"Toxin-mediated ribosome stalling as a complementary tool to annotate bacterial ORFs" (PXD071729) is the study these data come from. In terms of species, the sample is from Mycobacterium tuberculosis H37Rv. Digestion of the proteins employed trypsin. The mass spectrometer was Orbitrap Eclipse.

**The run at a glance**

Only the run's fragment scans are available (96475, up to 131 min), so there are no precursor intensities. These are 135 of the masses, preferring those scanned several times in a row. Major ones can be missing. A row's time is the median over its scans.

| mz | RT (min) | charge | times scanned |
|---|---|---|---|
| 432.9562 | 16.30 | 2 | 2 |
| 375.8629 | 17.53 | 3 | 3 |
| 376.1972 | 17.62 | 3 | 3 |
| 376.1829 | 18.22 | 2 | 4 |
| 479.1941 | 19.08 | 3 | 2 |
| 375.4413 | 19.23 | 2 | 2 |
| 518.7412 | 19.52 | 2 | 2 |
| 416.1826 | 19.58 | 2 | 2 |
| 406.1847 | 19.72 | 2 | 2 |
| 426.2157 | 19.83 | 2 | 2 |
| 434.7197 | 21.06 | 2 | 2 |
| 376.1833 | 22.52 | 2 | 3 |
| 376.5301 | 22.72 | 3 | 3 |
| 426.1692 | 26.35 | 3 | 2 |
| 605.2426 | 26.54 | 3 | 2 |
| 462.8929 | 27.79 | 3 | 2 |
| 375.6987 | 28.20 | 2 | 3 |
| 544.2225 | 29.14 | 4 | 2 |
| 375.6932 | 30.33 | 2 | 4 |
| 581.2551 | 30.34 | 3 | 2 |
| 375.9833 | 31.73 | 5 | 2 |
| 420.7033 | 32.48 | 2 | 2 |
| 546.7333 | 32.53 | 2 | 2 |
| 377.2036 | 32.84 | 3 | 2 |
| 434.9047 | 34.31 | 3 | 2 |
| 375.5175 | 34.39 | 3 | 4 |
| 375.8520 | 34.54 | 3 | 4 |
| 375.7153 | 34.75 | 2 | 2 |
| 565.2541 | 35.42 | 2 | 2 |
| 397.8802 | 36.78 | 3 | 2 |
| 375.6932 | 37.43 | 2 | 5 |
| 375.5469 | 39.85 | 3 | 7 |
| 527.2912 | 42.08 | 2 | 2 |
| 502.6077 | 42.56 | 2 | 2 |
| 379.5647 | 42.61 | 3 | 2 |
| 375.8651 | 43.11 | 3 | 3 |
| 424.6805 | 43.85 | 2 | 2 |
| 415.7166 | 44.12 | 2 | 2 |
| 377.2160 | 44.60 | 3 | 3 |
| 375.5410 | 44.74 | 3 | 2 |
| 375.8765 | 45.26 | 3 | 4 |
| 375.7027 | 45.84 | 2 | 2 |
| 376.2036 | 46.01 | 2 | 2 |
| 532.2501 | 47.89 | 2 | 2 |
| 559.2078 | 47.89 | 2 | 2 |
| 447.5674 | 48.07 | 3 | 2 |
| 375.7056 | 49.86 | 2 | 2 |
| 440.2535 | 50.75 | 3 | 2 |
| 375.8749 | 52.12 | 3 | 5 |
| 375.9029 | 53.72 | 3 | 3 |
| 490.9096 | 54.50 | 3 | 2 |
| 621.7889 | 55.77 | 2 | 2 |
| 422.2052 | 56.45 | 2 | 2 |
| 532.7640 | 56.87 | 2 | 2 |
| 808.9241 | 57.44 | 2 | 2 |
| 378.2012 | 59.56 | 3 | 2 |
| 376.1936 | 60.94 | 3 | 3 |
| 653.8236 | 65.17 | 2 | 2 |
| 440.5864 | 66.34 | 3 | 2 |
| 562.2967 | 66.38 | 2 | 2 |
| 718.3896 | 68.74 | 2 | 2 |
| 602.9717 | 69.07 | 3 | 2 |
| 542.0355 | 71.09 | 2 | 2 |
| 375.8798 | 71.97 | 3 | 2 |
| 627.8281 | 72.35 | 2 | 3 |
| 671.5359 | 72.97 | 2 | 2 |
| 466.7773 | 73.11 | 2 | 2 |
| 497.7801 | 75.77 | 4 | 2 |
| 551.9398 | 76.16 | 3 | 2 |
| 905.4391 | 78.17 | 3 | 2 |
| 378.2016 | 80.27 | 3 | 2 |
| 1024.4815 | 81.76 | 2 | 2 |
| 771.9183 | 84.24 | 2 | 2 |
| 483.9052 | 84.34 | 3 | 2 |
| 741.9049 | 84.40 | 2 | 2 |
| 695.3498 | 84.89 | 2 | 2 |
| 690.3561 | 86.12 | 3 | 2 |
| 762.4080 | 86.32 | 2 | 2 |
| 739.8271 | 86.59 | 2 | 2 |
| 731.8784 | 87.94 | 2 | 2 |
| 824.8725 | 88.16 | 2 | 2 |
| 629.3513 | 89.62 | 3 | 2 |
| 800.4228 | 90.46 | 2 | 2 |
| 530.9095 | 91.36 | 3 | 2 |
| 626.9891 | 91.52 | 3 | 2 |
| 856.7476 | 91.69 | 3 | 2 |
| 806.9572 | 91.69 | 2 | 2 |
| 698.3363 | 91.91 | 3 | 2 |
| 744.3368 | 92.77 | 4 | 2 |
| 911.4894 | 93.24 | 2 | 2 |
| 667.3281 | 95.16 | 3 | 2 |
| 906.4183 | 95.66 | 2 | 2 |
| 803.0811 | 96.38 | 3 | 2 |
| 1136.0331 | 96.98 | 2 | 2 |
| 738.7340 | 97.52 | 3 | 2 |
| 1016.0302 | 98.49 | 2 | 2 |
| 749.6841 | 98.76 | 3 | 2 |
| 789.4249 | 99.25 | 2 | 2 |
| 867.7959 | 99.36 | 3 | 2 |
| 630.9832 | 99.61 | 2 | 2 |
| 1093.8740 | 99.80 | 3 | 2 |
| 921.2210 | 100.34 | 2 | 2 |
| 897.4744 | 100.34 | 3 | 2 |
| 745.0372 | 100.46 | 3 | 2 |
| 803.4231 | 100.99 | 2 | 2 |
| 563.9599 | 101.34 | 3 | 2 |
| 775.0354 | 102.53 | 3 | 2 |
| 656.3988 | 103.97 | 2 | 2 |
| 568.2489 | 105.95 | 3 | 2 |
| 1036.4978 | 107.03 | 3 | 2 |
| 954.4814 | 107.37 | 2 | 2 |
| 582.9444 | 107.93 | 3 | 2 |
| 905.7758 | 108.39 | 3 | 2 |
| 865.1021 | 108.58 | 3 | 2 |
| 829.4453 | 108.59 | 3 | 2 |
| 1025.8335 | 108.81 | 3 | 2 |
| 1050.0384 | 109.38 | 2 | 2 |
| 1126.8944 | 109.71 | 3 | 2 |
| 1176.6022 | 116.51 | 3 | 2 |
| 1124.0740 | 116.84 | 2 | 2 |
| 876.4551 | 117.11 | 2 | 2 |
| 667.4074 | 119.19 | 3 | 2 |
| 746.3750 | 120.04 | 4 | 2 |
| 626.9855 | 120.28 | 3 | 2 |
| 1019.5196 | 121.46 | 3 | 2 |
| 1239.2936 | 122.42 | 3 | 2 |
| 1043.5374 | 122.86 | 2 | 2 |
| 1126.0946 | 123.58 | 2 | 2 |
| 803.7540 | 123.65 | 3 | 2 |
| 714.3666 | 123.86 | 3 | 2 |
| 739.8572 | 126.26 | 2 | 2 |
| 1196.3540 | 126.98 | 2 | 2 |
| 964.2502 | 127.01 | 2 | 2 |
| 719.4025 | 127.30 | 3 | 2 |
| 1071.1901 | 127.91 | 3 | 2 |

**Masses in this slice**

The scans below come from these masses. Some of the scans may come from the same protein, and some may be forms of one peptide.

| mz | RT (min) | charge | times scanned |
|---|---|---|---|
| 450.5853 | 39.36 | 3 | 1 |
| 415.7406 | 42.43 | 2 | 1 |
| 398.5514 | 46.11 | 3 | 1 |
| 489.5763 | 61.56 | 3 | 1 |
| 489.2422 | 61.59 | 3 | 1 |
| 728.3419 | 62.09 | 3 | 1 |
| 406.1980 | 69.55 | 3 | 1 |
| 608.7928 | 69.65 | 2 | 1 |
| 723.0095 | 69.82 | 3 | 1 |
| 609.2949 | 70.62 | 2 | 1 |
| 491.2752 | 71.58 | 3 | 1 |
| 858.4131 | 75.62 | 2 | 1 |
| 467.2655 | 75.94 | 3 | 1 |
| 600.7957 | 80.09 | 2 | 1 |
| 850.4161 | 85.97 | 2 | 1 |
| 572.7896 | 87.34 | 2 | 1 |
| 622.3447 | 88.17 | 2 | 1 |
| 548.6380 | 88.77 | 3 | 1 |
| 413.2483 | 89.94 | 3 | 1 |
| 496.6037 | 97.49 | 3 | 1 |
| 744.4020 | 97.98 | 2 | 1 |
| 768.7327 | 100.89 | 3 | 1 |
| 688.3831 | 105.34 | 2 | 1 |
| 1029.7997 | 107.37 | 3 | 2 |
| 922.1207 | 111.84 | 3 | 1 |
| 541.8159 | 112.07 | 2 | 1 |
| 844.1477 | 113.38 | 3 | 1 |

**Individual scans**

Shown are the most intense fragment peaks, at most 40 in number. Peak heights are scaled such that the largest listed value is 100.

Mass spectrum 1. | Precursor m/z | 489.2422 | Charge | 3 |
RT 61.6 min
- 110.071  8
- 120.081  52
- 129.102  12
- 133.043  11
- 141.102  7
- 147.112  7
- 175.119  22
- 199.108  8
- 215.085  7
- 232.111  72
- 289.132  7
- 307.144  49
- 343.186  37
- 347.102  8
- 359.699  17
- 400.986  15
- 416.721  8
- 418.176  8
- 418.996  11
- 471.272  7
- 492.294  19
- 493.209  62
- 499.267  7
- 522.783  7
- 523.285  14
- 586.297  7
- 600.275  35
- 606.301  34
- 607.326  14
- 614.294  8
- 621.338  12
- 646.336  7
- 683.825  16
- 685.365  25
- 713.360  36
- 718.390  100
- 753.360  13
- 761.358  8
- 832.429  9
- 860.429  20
Explained peaks: y1 (147.112) | y2 (307.144) | y4 (493.209) | y6 (753.360) | y11^2+ (683.825) | b5 (600.275) | b6 (713.360) | b7 (860.429) | y1-H2O (129.102) | y2-H2O (289.132) | y3-H2O (418.176) | a6 (685.365) | a7 (832.429) | GEC(cam) internal (347.102) | DRNI internal (499.267) | F immonium (120.081) | C(cam) immonium (133.043)
Sequences that fit: {"VDDRNIFIGEC(cam)K": "99%"}
Source protein: Restriction endonuclease (Rv3190c, O53336)

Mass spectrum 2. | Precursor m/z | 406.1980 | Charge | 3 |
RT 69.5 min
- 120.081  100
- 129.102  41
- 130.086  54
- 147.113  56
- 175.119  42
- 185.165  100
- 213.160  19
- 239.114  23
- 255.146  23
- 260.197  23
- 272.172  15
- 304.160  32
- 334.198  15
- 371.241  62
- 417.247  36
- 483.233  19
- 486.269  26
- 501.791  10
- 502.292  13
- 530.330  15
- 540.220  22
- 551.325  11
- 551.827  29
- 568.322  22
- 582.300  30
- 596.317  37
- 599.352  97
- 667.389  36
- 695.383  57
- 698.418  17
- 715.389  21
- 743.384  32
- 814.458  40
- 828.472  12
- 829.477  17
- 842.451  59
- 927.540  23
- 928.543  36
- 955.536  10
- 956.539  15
Explained peaks: y1 (175.119) | y2 (304.160) | y3 (417.247) | y4 (530.330) | b2 (239.114) | b4 (540.220)
Sequences that fit: {"THWDM(ox)LLER": "90%"}
Source protein: RNA polymerase-binding protein RbpA (rbpA, P9WHJ5)
Likely interfering peptide: LVLDVPR, charge 2, m/z 406.26; its peaks: b2 (213.160) | y2 (272.172) | y3 (371.241) | y4 (486.269) | y5 (599.352) | y6 (698.418)

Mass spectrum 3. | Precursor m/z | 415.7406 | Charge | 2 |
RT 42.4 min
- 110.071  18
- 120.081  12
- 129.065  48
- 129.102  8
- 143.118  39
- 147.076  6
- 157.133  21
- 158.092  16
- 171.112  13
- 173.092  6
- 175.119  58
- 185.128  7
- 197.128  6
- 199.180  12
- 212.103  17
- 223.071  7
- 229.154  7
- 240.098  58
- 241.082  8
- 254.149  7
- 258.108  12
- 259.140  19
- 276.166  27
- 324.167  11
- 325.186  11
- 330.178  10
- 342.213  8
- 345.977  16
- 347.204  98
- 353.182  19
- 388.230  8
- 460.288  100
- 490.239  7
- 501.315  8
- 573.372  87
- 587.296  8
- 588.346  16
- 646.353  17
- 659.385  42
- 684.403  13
Explained peaks: y1 (175.119) | y2 (276.166) | y3 (347.204) | y4 (460.288) | y5 (573.372) | b2 (258.108) | y1-NH3 (158.092) | y2-NH3 (259.140) | y3-NH3 (330.178) | y6-NH3 (684.403) | y6-H2O^2+ (342.213) | b2-H2O (240.098) | b2-NH3 (241.082) | b3-H2O (353.182) | LA-CO internal (157.133) | AT internal (173.092) | LA internal (185.128)
Sequences that fit: {"EQLLATR": "99%"}
Source protein: Restriction endonuclease (Rv3190c, O53336)
Likely interfering peptide: AVASLVNR, charge 2, m/z 415.25; its peaks: b2 (171.112) | y3 (388.230) | y4 (501.315) | y5 (588.346) | y6 (659.385)

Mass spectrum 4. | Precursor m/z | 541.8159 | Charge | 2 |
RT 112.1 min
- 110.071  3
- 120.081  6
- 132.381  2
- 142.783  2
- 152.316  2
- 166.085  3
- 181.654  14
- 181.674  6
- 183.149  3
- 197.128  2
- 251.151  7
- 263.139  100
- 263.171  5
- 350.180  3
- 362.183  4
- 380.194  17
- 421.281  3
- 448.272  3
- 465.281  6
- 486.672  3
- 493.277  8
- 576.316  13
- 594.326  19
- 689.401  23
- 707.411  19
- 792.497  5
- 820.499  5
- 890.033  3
Explained peaks: y1 (166.085) | y2 (263.139) | b3 (380.194) | b4 (493.277) | b5 (594.326) | b6 (707.411) | b7 (820.499) | b3-H2O (362.183) | b5-H2O (576.316) | b6-H2O (689.401) | a4 (465.281) | a7 (792.497) | IH internal (251.151) | H immonium (110.071) | F immonium (120.081)
Sequences that fit: {"EIHLTLIPF": "99%"}
Source protein: Restriction endonuclease (Rv3190c, O53336)

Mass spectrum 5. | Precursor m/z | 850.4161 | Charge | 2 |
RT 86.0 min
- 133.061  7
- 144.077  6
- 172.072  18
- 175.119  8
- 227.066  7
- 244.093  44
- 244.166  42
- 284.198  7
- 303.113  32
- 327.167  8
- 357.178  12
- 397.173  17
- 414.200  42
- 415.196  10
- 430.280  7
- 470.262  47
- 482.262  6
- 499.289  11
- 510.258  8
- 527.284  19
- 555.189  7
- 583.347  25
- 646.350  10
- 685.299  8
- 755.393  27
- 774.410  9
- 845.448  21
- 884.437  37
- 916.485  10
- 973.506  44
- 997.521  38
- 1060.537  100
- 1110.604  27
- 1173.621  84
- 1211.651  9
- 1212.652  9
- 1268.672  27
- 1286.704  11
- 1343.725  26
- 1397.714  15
Explained peaks: y2 (244.166) | y4 (470.262) | y5 (583.347) | y7 (755.393) | y8 (884.437) | y9 (997.521) | y10 (1110.604) | y11 (1211.651) | y12 (1268.672) | y13 (1397.714) | b2 (172.072) | b3 (303.113) | b7-H2O (685.299) | a2 (144.077) | y11 isotope (1212.652)
Sequences that fit: {"NGMEGTLIEGDLPEPK": "99%"}
Source protein: RNA polymerase-binding protein RbpA (rbpA, P9WHJ5)
Likely interfering peptide: DQLGIISGAAQSEALAR, charge 2, m/z 850.45; its peaks: y1 (175.119) | b2 (244.093) | b3 (357.178) | b4 (414.200) | y4 (430.280) | b5 (527.284) | y6 (646.350) | y7 (774.410) | y8 (845.448) | y9 (916.485) | y10 (973.506) | y11 (1060.537) | y12 (1173.621) | y13 (1286.704) | y14 (1343.725)

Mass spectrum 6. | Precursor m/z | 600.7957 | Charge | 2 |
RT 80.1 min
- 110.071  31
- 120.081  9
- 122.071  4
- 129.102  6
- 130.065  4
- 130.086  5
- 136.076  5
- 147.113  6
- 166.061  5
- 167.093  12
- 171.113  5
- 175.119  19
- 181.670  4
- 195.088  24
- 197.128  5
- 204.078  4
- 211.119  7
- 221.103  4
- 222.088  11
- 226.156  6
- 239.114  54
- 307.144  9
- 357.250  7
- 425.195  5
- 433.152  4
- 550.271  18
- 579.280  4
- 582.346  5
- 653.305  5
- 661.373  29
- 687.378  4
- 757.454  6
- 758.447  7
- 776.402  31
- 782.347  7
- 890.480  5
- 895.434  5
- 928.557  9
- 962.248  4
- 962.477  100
Explained peaks: y1 (175.119) | y5 (661.373) | y6 (776.402) | y7 (962.477) | y8^2+ (550.271) | b2 (239.114) | b3 (425.195) | b2-H2O (221.103) | a2 (211.119) | WDM internal (433.152) | H immonium (110.071)
Sequences that fit: {"THWDMLLER": "99%"}
Source protein: RNA polymerase-binding protein RbpA (rbpA, P9WHJ5)

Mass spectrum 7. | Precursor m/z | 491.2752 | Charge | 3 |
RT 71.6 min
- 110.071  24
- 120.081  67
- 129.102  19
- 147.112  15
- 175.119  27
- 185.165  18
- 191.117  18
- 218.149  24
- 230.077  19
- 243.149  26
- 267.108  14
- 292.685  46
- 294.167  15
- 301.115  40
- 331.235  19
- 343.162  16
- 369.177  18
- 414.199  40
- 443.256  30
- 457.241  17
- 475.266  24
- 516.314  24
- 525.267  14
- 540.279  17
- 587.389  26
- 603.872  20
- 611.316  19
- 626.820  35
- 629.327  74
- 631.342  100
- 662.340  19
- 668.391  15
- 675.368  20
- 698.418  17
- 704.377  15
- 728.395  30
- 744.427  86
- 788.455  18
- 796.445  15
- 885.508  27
Explained peaks: y1 (147.112) | y2 (218.149) | y3 (331.235) | y5 (516.314) | y6 (631.342) | y7 (744.427) | b2 (243.149) | b4 (457.241) | b6 (629.327) | b7 (728.395) | y1-H2O (129.102) | b5-H2O (540.279) | b6-H2O (611.316) | DNA internal (301.115) | IDN internal (343.162) | IDNA internal (414.199)
Sequences that fit: {"NKDVTAVIDNAIAK": "99%"}
Source protein: Restriction endonuclease (Rv3190c, O53336)

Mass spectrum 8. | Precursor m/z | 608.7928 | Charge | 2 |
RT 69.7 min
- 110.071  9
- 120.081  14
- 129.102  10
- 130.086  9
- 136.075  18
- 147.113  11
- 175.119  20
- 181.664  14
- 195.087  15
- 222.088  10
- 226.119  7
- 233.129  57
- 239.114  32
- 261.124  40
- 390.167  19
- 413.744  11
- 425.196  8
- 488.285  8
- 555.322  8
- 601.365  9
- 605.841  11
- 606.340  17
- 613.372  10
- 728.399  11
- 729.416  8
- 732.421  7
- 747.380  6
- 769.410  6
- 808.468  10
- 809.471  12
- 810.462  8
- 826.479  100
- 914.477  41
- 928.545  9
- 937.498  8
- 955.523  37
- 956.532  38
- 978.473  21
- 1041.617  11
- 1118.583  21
Against scan 6, the neutral mass is about 15.99 Da heavier. The peaks in common include that scan's b2, b3 and y1. Moved by the same mass: that scan's y7 to 978.473.
Explained peaks: y1 (175.119) | y7 (978.473) | b2 (239.114) | b3 (425.196) | y6-CH4SO (728.399) | y7-CH4SO (914.477) | H immonium (110.071)
Sequences that fit: {"THWDM(ox)LLER": "90%"}
Source protein: RNA polymerase-binding protein RbpA (rbpA, P9WHJ5)

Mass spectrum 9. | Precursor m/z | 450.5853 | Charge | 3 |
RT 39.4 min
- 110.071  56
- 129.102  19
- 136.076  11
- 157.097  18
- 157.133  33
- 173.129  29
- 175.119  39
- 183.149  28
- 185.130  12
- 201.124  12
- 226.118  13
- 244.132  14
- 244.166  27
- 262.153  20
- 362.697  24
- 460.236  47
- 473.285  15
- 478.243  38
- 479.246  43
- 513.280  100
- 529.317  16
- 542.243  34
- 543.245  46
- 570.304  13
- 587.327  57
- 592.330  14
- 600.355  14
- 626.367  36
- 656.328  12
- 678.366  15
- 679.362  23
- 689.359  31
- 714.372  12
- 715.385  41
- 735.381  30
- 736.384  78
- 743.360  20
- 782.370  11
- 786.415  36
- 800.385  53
Explained peaks: y1 (175.119) | y4 (473.285) | y5 (587.327) | y6^2+ (362.697) | b4 (513.280) | b5 (626.367) | y5-NH3 (570.304) | H immonium (110.071)
Sequences that fit: {"RQIDLHNQGLR": "99%"}
Source protein: Restriction endonuclease (Rv3190c, O53336)

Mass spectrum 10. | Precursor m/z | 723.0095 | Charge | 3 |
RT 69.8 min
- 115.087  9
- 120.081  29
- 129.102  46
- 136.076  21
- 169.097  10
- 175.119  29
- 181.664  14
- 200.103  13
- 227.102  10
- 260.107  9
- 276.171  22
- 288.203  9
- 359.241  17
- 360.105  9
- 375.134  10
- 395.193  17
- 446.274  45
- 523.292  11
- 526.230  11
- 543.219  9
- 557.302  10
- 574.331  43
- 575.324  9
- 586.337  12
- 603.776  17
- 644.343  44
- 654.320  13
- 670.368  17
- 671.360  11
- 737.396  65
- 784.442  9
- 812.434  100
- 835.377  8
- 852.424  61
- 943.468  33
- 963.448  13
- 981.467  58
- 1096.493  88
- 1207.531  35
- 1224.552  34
Explained peaks: y1 (175.119) | y2 (288.203) | y3 (359.241) | y4 (446.274) | y5 (574.331) | y6 (737.396) | y7 (852.424) | y8 (981.467) | y9 (1096.493) | y10 (1224.552) | b6 (644.343) | b8 (812.434) | b9 (943.468) | y5-NH3 (557.302) | y8-H2O (963.448) | y10-NH3 (1207.531) | y10-H2O^2+ (603.776) | a2 (115.087) | a8 (784.442) | PA internal (169.097) | PE internal (227.102) | MQ internal (260.107) | FK internal (276.171) | DED internal (360.105) | MQD internal (375.134) | PEPA internal (395.193) | F immonium (120.081) | Y immonium (136.076)
Sequences that fit: {"AAFKPEPAMQDEDYQSALR": "99%"}
Source protein: Restriction endonuclease (Rv3190c, O53336)

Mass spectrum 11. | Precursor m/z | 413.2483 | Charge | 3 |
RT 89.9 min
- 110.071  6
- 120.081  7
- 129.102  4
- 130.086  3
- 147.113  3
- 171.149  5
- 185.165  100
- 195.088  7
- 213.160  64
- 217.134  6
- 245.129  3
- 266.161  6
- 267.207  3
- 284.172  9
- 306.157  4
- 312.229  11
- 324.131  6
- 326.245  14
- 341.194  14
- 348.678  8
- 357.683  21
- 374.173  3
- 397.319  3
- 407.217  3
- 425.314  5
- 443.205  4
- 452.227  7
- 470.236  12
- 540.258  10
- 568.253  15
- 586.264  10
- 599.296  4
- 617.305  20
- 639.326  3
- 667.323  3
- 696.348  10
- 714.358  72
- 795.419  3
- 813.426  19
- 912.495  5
Explained peaks: y1 (147.113) | y2 (284.172) | y3 (341.194) | y4 (470.236) | y5 (617.305) | y6 (714.358) | y6^2+ (357.683) | y7 (813.426) | y7^2+ (407.217) | y8 (912.495) | b2 (213.160) | b3 (326.245) | b4 (425.314) | y1-H2O (129.102) | y1-NH3 (130.086) | y2-H2O (266.161) | y4-H2O (452.227) | y5-H2O (599.296) | y6-H2O (696.348) | y6-H2O^2+ (348.678) | y7-H2O (795.419) | a2 (185.165) | a4 (397.319) | GH internal (195.088) | PF-CO internal (217.134) | PF internal (245.129) | VLV internal (312.229) | EGH internal (324.131) | PFE internal (374.173) | PFEGH internal (568.253) | H immonium (110.071) | F immonium (120.081)
Sequences that fit: {"LVLVVPFEGHK": "99%"}
Source protein: Restriction endonuclease (Rv3190c, O53336)

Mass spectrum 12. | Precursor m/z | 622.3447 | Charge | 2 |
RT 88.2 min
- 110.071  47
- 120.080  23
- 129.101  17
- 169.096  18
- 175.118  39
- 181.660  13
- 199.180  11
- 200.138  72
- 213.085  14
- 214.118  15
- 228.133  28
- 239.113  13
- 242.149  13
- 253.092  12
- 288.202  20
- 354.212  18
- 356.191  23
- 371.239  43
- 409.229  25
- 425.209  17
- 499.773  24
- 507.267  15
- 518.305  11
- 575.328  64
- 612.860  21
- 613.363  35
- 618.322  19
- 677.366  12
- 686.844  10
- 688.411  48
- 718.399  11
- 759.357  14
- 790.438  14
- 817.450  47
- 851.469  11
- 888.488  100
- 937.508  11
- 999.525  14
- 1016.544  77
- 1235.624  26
Explained peaks: y1 (175.118) | y3 (371.239) | y4 (518.305) | y5 (575.328) | y6 (688.411) | y7 (817.450) | y7^2+ (409.229) | y8 (888.488) | y9 (1016.544) | b2 (228.133) | b3 (356.191) | y3-NH3 (354.212) | y9-NH3 (999.525) | y9-H2O^2+ (499.773) | a2 (200.138) | LQ internal (242.149) | F immonium (120.080)
Sequences that fit: {"NLQAEIGFPVR": "99%"}
Source protein: Restriction endonuclease (Rv3190c, O53336)

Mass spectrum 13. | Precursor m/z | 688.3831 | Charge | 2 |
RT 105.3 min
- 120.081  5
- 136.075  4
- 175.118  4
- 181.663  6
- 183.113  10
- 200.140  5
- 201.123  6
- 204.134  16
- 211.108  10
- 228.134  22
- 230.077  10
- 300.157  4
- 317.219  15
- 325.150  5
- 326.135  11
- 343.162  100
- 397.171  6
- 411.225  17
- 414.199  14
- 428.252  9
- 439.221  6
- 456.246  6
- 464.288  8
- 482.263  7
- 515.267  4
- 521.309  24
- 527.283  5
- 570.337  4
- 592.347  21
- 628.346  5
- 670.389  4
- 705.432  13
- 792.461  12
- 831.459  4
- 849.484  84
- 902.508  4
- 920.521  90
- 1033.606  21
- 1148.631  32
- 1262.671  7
Explained peaks: y2 (204.134) | y3 (317.219) | y4 (464.288) | y5 (521.309) | y6 (592.347) | y7 (705.432) | y8 (792.461) | y9 (849.484) | y10 (920.521) | y11 (1033.606) | y12 (1148.631) | y13 (1262.671) | b2 (228.134) | b3 (343.162) | b4 (456.246) | b5 (527.283) | y10-H2O (902.508) | b2-NH3 (211.108) | b3-H2O (325.150) | b3-NH3 (326.135) | b4-NH3 (439.221) | a2 (200.140) | a4 (428.252) | SL-H2O internal (183.113) | SL internal (201.123) | ND internal (230.077) | DLA internal (300.157) | NDLA internal (414.199) | F immonium (120.081)
Sequences that fit: {"LNDLAGSLAGFLGK": "99%"}
Source protein: Restriction endonuclease (Rv3190c, O53336)

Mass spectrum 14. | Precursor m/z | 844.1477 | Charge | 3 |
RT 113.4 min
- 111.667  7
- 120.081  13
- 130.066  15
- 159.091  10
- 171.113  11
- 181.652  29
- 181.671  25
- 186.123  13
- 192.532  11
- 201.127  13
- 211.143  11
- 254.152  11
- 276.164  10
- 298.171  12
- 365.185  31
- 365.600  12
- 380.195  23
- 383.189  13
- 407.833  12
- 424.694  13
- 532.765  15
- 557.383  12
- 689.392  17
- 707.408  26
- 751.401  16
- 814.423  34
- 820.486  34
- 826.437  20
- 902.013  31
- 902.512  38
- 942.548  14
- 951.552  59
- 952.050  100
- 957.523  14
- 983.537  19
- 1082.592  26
Compared with scan 4, the neutral mass is about 1447.80 Da heavier. Shared peaks include scan 4's b3, b6 and b7.
Explained peaks: b3 (380.195) | b6 (707.408) | b7 (820.486) | b16^2+ (902.013) | b17^2+ (951.552) | y2-H2O (211.143) | b6-H2O (689.392) | b17-H2O^2+ (942.548) | F immonium (120.081) | b16^2+ isotope (902.512) | b17^2+ isotope (952.050)
Sequences that fit: {"EIHLTLIPFALRPTAEVPTTTIP": "60%"}
Source protein: Restriction endonuclease (Rv3190c, O53336), if the peptide is right

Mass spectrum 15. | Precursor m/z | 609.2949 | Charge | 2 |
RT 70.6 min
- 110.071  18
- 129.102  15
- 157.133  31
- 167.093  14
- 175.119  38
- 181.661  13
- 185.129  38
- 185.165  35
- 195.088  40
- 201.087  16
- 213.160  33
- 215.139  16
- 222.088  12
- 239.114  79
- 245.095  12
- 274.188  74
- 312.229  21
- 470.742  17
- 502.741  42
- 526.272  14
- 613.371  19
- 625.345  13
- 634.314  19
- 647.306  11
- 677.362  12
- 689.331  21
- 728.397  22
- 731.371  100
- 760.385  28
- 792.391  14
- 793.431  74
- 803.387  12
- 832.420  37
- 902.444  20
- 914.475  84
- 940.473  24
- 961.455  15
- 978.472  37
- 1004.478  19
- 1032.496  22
Explained peaks: y1 (175.119) | y5 (677.362) | y6 (792.391) | y7 (978.472) | b2 (239.114) | y5-CH4SO (613.371) | y6-CH4SO (728.397) | y7-CH4SO (914.475) | H immonium (110.071)
Sequences that fit: {"THWDM(ox)LLER picked at isotope +1": "99%"}
Source protein: RNA polymerase-binding protein RbpA (rbpA, P9WHJ5)

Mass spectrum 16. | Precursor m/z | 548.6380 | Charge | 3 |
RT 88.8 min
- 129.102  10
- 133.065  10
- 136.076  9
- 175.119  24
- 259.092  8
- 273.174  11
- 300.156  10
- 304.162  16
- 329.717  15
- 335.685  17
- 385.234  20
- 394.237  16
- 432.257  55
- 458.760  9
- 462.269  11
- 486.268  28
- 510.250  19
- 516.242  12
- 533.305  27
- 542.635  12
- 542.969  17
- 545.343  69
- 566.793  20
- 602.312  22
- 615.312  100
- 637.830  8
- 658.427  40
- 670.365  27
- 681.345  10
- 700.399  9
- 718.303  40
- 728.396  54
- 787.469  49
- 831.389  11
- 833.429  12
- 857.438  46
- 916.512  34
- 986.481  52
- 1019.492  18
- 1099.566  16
Explained peaks: y1 (175.119) | y2 (304.162) | y3 (432.257) | y4 (545.343) | y4^2+ (273.174) | y5 (658.427) | y5^2+ (329.717) | y6 (787.469) | y6^2+ (394.237) | y7 (916.512) | y7^2+ (458.760) | b4 (486.268) | b5 (615.312) | b6 (728.396) | b7 (857.438) | b8 (986.481) | b9 (1099.566) | y6-H2O^2+ (385.234) | a6 (700.399) | parent-H2O^3+ (542.635) | EE internal (259.092) | parent-H2O^3+ isotope (542.969)
Sequences that fit: {"RSIEELEELLKER": "99%"}
Source protein: RNA polymerase-binding protein RbpA (rbpA, P9WHJ5)

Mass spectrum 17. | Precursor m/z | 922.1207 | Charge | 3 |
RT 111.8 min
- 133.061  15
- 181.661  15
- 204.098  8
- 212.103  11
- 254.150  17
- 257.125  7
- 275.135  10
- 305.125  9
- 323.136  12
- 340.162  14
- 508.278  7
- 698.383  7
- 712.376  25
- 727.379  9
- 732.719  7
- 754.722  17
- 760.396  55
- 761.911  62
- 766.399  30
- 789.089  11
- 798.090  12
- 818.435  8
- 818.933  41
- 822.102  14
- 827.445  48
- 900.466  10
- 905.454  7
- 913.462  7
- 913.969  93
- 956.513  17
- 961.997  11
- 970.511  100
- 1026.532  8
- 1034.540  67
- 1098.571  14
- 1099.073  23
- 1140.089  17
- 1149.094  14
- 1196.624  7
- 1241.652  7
Explained peaks: -
Sequences that fit: unknown

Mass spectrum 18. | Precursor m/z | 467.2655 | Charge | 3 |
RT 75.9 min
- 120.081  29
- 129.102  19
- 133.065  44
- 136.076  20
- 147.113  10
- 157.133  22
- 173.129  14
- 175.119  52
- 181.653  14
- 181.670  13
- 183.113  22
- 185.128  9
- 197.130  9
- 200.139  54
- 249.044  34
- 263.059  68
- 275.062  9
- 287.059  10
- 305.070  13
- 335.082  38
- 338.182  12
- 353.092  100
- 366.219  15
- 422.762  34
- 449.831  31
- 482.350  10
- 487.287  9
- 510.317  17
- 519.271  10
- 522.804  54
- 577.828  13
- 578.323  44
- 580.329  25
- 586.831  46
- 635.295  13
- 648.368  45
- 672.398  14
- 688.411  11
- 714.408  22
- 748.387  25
Explained peaks: y1 (175.119) | y6^2+ (366.219) | y7^2+ (422.762) | y8^2+ (487.287) | y9^2+ (522.804) | y10^2+ (586.831) | y4-NH3 (510.317) | y6-NH3 (714.408) | y10-H2O^2+ (577.828) | y10-NH3^2+ (578.323) | b3-H2O (338.182) | a2 (200.139) | F immonium (120.081)
Sequences that fit: {"NLQAEIGFPVRR": "99%"}
Source protein: Restriction endonuclease (Rv3190c, O53336)

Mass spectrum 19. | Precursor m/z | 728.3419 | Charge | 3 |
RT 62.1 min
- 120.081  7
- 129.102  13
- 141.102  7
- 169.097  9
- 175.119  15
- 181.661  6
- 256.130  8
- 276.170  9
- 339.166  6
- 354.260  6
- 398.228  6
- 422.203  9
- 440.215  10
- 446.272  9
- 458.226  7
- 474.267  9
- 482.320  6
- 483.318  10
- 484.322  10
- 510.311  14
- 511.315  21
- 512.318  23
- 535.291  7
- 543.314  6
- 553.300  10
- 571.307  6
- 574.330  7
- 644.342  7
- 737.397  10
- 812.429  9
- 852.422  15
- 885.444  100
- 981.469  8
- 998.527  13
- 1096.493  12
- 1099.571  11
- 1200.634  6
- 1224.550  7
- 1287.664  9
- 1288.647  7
Compared with scan 10, this peptide measures about 16.00 Da heavier. Shared peaks include that scan's y1, y4, y5, y6, y7, y8, y9 and y10.
Explained peaks: y1 (175.119) | y4 (446.272) | y5 (574.330) | y6 (737.397) | y7 (852.422) | y8 (981.469) | y9 (1096.493) | y10 (1224.550) | b6 (644.342) | b8 (812.429) | F immonium (120.081)
Sequences that fit: {"AAFKPEPAM(ox)QDEDYQSALR": "99%"}
Source protein: Restriction endonuclease (Rv3190c, O53336)

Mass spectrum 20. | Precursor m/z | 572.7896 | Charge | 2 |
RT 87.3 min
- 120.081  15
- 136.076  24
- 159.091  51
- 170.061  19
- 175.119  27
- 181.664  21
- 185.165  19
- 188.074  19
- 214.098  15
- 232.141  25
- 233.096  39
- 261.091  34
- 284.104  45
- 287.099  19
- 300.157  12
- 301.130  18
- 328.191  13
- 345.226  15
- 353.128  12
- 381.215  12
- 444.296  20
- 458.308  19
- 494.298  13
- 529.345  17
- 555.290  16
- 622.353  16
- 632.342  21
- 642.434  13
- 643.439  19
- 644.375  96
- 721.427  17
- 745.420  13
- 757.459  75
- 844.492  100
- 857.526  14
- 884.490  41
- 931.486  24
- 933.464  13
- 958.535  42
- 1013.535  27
Explained peaks: y3 (381.215) | y4 (494.298) | y5 (622.353) | y6 (721.427) | y7 (884.490) | y8 (1013.535) | b2 (261.091) | a2 (233.096) | F immonium (120.081) | Y immonium (136.076)
Sequences that fit: {"MEYVQLFSK": "99%"}
Source protein: Restriction endonuclease (Rv3190c, O53336)
Likely interfering peptide: DGNVDLAALVR, charge 2, m/z 571.81; its peaks: y1 (175.119) | b3 (287.099) | y4 (458.308) | y5 (529.345) | y6 (642.434) | y7 (757.459)

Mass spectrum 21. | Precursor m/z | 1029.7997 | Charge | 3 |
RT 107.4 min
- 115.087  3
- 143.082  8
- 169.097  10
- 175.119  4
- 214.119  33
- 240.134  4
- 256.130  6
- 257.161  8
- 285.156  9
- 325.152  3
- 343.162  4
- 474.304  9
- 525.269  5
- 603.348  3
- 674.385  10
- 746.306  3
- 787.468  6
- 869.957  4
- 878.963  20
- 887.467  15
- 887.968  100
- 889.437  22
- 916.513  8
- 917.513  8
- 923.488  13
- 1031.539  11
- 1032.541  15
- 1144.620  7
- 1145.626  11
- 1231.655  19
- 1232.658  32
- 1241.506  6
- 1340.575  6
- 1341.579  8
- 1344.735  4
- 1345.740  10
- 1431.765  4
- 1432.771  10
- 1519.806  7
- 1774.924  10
Explained peaks: y1 (175.119) | y7 (889.437) | b10 (1241.506) | b11 (1340.575) | b11 isotope (1341.579)
Sequences that fit: {"YRTDNGEEFEVPFADDAEIPGTWLC(cam)R": "60%"}
Source protein: RNA polymerase-binding protein RbpA (rbpA, P9WHJ5), if the peptide is right
Likely interfering peptide: AAAAPGTSSLSLDEIAESVIR, charge 2, m/z 1029.54; its peaks: b2 (143.082) | b3 (214.119) | b4 (285.156) | y4 (474.304) | y5 (603.348) | y6 (674.385) | y7 (787.468) | y8 (916.513) | y9 (1031.539) | y10 (1144.620) | y11 (1231.655) | y12 (1344.735) | y13 (1431.765)

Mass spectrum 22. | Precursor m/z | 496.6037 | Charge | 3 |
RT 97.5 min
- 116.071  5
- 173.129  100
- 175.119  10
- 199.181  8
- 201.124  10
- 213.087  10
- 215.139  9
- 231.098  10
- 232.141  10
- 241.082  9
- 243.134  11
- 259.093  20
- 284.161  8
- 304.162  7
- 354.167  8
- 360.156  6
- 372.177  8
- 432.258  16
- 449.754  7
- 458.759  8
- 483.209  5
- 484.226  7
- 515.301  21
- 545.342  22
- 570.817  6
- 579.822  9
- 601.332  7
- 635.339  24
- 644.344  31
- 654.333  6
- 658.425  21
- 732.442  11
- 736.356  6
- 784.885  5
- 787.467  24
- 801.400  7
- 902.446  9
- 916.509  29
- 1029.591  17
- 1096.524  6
Relative to scan 16, this peptide measures about 156.10 Da lighter. Shared peaks include that scan's y1, y2, y3, y4, y5, y6, y7 and y7^2+.
Explained peaks: y1 (175.119) | y2 (304.162) | y3 (432.258) | y4 (545.342) | y5 (658.425) | y6 (787.467) | y7 (916.509) | y7^2+ (458.759) | y8 (1029.591) | y8^2+ (515.301) | y9^2+ (579.822) | y10^2+ (644.344) | b2 (201.124) | y7-H2O^2+ (449.754) | y9-H2O^2+ (570.817) | y10-H2O^2+ (635.339) | a2 (173.129) | IE-CO internal (215.139) | EE-CO internal (231.098) | EE-H2O internal (241.082) | IE internal (243.134) | EE internal (259.093) | IEE-H2O internal (354.167) | IEE internal (372.177)
Sequences that fit: {"SIEELEELLKER": "99%"}
Source protein: RNA polymerase-binding protein RbpA (rbpA, P9WHJ5)
Likely interfering peptide: STIIPDFIGHTFAVHDGR, charge 4, m/z 496.51; its peaks: y2 (232.141) | y4 (484.226) | y6 (654.333) | y7 (801.400) | y8 (902.446) | y10 (1096.524)

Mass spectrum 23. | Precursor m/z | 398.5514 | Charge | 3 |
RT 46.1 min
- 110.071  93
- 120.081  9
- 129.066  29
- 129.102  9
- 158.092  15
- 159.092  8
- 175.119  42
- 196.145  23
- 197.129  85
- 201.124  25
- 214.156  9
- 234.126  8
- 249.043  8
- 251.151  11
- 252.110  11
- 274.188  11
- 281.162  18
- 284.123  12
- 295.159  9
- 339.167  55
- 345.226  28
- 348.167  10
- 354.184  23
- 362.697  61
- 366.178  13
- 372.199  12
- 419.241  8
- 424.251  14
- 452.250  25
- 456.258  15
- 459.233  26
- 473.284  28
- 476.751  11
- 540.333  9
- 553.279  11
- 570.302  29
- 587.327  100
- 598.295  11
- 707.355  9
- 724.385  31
Against scan 9, the neutral mass is about 156.10 Da lighter. Shared peaks include that scan's y1, y4, y5 and y6^2+.
Explained peaks: y1 (175.119) | y3 (345.226) | y4 (473.284) | y5 (587.327) | y6 (724.385) | y6^2+ (362.697) | y7^2+ (419.241) | y8^2+ (476.751) | y1-NH3 (158.092) | y4-NH3 (456.258) | y5-NH3 (570.302) | y6-NH3 (707.355) | y6-NH3^2+ (354.184) | b3-H2O (339.167) | b4-H2O (452.250) | b5-H2O^2+ (295.159) | a2 (214.156) | LH internal (251.151) | HN internal (252.110) | DLH internal (366.178) | H immonium (110.071)
Sequences that fit: {"QIDLHNQGLR": "99%"}
Source protein: Restriction endonuclease (Rv3190c, O53336)

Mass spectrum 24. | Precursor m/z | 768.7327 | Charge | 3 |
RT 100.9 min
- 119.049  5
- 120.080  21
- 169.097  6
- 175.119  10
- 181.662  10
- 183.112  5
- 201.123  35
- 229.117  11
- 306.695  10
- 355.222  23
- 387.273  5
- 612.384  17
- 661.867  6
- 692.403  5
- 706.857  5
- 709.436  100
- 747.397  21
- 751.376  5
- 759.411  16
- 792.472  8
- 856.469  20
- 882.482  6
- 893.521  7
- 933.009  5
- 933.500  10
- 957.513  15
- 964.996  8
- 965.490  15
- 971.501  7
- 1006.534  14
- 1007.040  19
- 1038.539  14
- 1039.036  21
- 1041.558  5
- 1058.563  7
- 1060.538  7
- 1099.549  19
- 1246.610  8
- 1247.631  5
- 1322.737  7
Explained peaks: y1 (175.119) | y3 (387.273) | y5 (612.384) | y5^2+ (306.695) | y6 (709.436) | y6^2+ (355.222) | y8 (957.513) | y9 (1058.563) | y16^2+ (964.996) | y17^2+ (1038.539) | b2 (229.117) | b6 (759.411) | b7 (856.469) | b8 (971.501) | b9 (1099.549) | b10 (1246.610) | y6-NH3 (692.403) | y7-CH4SO (792.472) | y8-CH4SO (893.521) | y16-CH4SO^2+ (933.009) | y17-CH4SO^2+ (1006.534) | a2 (201.123) | parent-CH4SO^3+ (747.397) | F immonium (120.080) | y16^2+ isotope (965.490) | y17-CH4SO^2+ isotope (1007.040) | y17^2+ isotope (1039.036)
Sequences that fit: {"DIFNLRPDQFTTM(ox)PPQVLR": "99%"}
Source protein: Restriction endonuclease (Rv3190c, O53336)

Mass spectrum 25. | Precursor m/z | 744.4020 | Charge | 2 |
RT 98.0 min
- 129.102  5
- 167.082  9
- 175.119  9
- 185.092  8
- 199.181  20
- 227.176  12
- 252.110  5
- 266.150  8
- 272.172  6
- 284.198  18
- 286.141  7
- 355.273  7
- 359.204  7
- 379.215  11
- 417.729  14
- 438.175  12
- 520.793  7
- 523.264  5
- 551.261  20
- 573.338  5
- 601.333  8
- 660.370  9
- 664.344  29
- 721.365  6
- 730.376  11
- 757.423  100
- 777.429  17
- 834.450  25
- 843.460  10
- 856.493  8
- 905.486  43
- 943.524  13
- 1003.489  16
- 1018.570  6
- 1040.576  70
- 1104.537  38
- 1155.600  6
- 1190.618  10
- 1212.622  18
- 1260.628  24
Explained peaks: y1 (175.119) | y2 (272.172) | y3 (359.204) | y5 (601.333) | y6 (730.376) | y7 (843.460) | y8 (1003.489) | y9 (1104.537) | y11 (1260.628) | b2 (227.176) | b3 (284.198) | b7 (757.423) | a2 (199.181) | SP-H2O internal (167.082) | SP internal (185.092)
Sequences that fit: {"LLGVTC(cam)LEELSPR picked at isotope +1": "90%"}
Source protein: Putative L-lactate dehydrogenase (lldD, P9WND5)
Likely interfering peptide: NHDAILLGAIGDPSVPSGVLER, charge 3, m/z 744.07; its peaks: b2 (252.110) | b4 (438.175) | b5 (551.261) | y5 (573.338) | y6 (660.370) | b6 (664.344) | b7 (777.429) | b8 (834.450) | y8 (856.493) | b9 (905.486) | y9 (943.524) | b10 (1018.570) | y10 (1040.576) | y11 (1155.600) | b12 (1190.618) | y12 (1212.622)

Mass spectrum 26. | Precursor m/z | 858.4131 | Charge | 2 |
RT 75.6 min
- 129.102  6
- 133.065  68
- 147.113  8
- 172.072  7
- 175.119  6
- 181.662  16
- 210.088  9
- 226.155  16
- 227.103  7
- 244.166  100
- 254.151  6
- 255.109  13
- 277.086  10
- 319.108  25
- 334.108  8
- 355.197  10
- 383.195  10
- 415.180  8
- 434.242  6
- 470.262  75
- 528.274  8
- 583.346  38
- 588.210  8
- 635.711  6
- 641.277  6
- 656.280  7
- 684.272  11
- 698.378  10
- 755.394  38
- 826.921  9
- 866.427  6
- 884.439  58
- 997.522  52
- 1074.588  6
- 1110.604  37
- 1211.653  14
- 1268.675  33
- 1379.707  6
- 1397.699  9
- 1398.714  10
Against scan 5, the neutral mass is about 15.99 Da heavier. The peaks in common include that scan's y4, y5, y7, y8, y9, y10, y11 and y12. Shifted by that mass: scan 5's b3 to 319.108.
Explained peaks: y1 (147.113) | y2 (244.166) | y4 (470.262) | y5 (583.346) | y6 (698.378) | y7 (755.394) | y8 (884.439) | y9 (997.522) | y10 (1110.604) | y11 (1211.653) | y12 (1268.675) | b2 (172.072) | b3 (319.108) | y1-H2O (129.102) | y2-H2O (226.155) | y3-H2O (355.197) | y8-H2O (866.427) | y13-H2O (1379.707) | b3-CH4SO (255.109) | b6-H2O (588.210) | PE internal (227.103) | M(ox)E internal (277.086) | GM(ox)E internal (334.108) | GDLP internal (383.195) | IEGD internal (415.180)
Sequences that fit: {"NGM(ox)EGTLIEGDLPEPK": "99%"}
Source protein: RNA polymerase-binding protein RbpA (rbpA, P9WHJ5)

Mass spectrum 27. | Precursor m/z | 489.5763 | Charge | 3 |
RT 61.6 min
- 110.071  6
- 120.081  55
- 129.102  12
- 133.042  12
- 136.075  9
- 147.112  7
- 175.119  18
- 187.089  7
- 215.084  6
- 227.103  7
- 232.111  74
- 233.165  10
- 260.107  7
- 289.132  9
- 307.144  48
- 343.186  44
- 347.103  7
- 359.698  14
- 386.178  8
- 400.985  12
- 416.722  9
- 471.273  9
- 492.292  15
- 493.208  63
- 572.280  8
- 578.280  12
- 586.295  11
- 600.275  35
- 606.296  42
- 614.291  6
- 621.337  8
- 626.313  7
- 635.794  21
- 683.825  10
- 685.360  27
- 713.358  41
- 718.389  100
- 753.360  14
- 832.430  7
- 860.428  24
Explained peaks: y1 (147.112) | y2 (307.144) | y4 (493.208) | y5 (606.296) | y6 (753.360) | y10^2+ (626.313) | y11^2+ (683.825) | b5 (600.275) | b6 (713.358) | b7 (860.428) | y1-H2O (129.102) | y2-H2O (289.132) | a5 (572.280) | a6 (685.360) | a7 (832.430) | GEC(cam) internal (347.103) | DRN internal (386.178) | F immonium (120.081) | C(cam) immonium (133.042)
Sequences that fit: {"VDDRNIFIGEC(cam)K picked at isotope +1": "99%"}
Source protein: Restriction endonuclease (Rv3190c, O53336)

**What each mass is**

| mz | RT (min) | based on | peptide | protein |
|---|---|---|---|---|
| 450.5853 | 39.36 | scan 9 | RQIDLHNQGLR | Restriction endonuclease (O53336) |
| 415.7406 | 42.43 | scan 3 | EQLLATR | Restriction endonuclease (O53336) |
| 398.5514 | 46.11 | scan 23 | QIDLHNQGLR | Restriction endonuclease (O53336) |
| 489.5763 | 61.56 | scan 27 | VDDRNIFIGEC(cam)K picked at isotope +1 | Restriction endonuclease (O53336) |
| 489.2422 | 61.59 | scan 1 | VDDRNIFIGEC(cam)K | Restriction endonuclease (O53336) |
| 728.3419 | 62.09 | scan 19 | AAFKPEPAM(ox)QDEDYQSALR | Restriction endonuclease (O53336) |
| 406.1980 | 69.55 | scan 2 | THWDM(ox)LLER | rbpA |
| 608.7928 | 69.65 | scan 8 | THWDM(ox)LLER | rbpA |
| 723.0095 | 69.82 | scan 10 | AAFKPEPAMQDEDYQSALR | Restriction endonuclease (O53336) |
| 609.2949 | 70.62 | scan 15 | THWDM(ox)LLER picked at isotope +1 | rbpA |
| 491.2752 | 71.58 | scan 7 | NKDVTAVIDNAIAK | Restriction endonuclease (O53336) |
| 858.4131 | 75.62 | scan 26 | NGM(ox)EGTLIEGDLPEPK | rbpA |
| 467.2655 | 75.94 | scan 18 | NLQAEIGFPVRR | Restriction endonuclease (O53336) |
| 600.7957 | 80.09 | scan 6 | THWDMLLER | rbpA |
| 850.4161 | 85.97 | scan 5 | NGMEGTLIEGDLPEPK | rbpA |
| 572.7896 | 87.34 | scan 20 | MEYVQLFSK | Restriction endonuclease (O53336) |
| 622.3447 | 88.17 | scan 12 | NLQAEIGFPVR | Restriction endonuclease (O53336) |
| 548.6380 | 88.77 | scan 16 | RSIEELEELLKER | rbpA |
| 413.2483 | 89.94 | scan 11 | LVLVVPFEGHK | Restriction endonuclease (O53336) |
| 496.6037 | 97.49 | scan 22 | SIEELEELLKER | rbpA |
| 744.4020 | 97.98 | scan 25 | LLGVTC(cam)LEELSPR picked at isotope +1 | lldD |
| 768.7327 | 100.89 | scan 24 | DIFNLRPDQFTTM(ox)PPQVLR | Restriction endonuclease (O53336) |
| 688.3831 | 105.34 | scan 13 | LNDLAGSLAGFLGK | Restriction endonuclease (O53336) |
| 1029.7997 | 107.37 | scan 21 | YRTDNGEEFEVPFADDAEIPGTWLC(cam)R (uncertain) | rbpA, if the peptide is right |
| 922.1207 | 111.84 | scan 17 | unknown | - |
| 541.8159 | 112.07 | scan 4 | EIHLTLIPF | Restriction endonuclease (O53336) |
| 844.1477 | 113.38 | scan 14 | EIHLTLIPFALRPTAEVPTTTIP (uncertain) | Restriction endonuclease (O53336), if the peptide is right |

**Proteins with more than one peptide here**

- Scans 1, 3, 4, 7, 9, 10, 11, 12, 13, 18, 19, 20, 23, 24 and 27: 13 peptides of Restriction endonuclease (Rv3190c, O53336). These scans cover residues 1-9, 12-25, 96-125, 165-175, 187-205, 233-251, 308-319, 353-366 and 399-407 of its 421 residues. Scan 14 may belong here too.
- Scans 2, 5, 6, 8, 15, 16, 22 and 26: 4 peptides of RNA polymerase-binding protein RbpA (rbpA, P9WHJ5). These scans cover residues 58-73 and 80-101 of its 111 residues. Scan 21 may belong here too.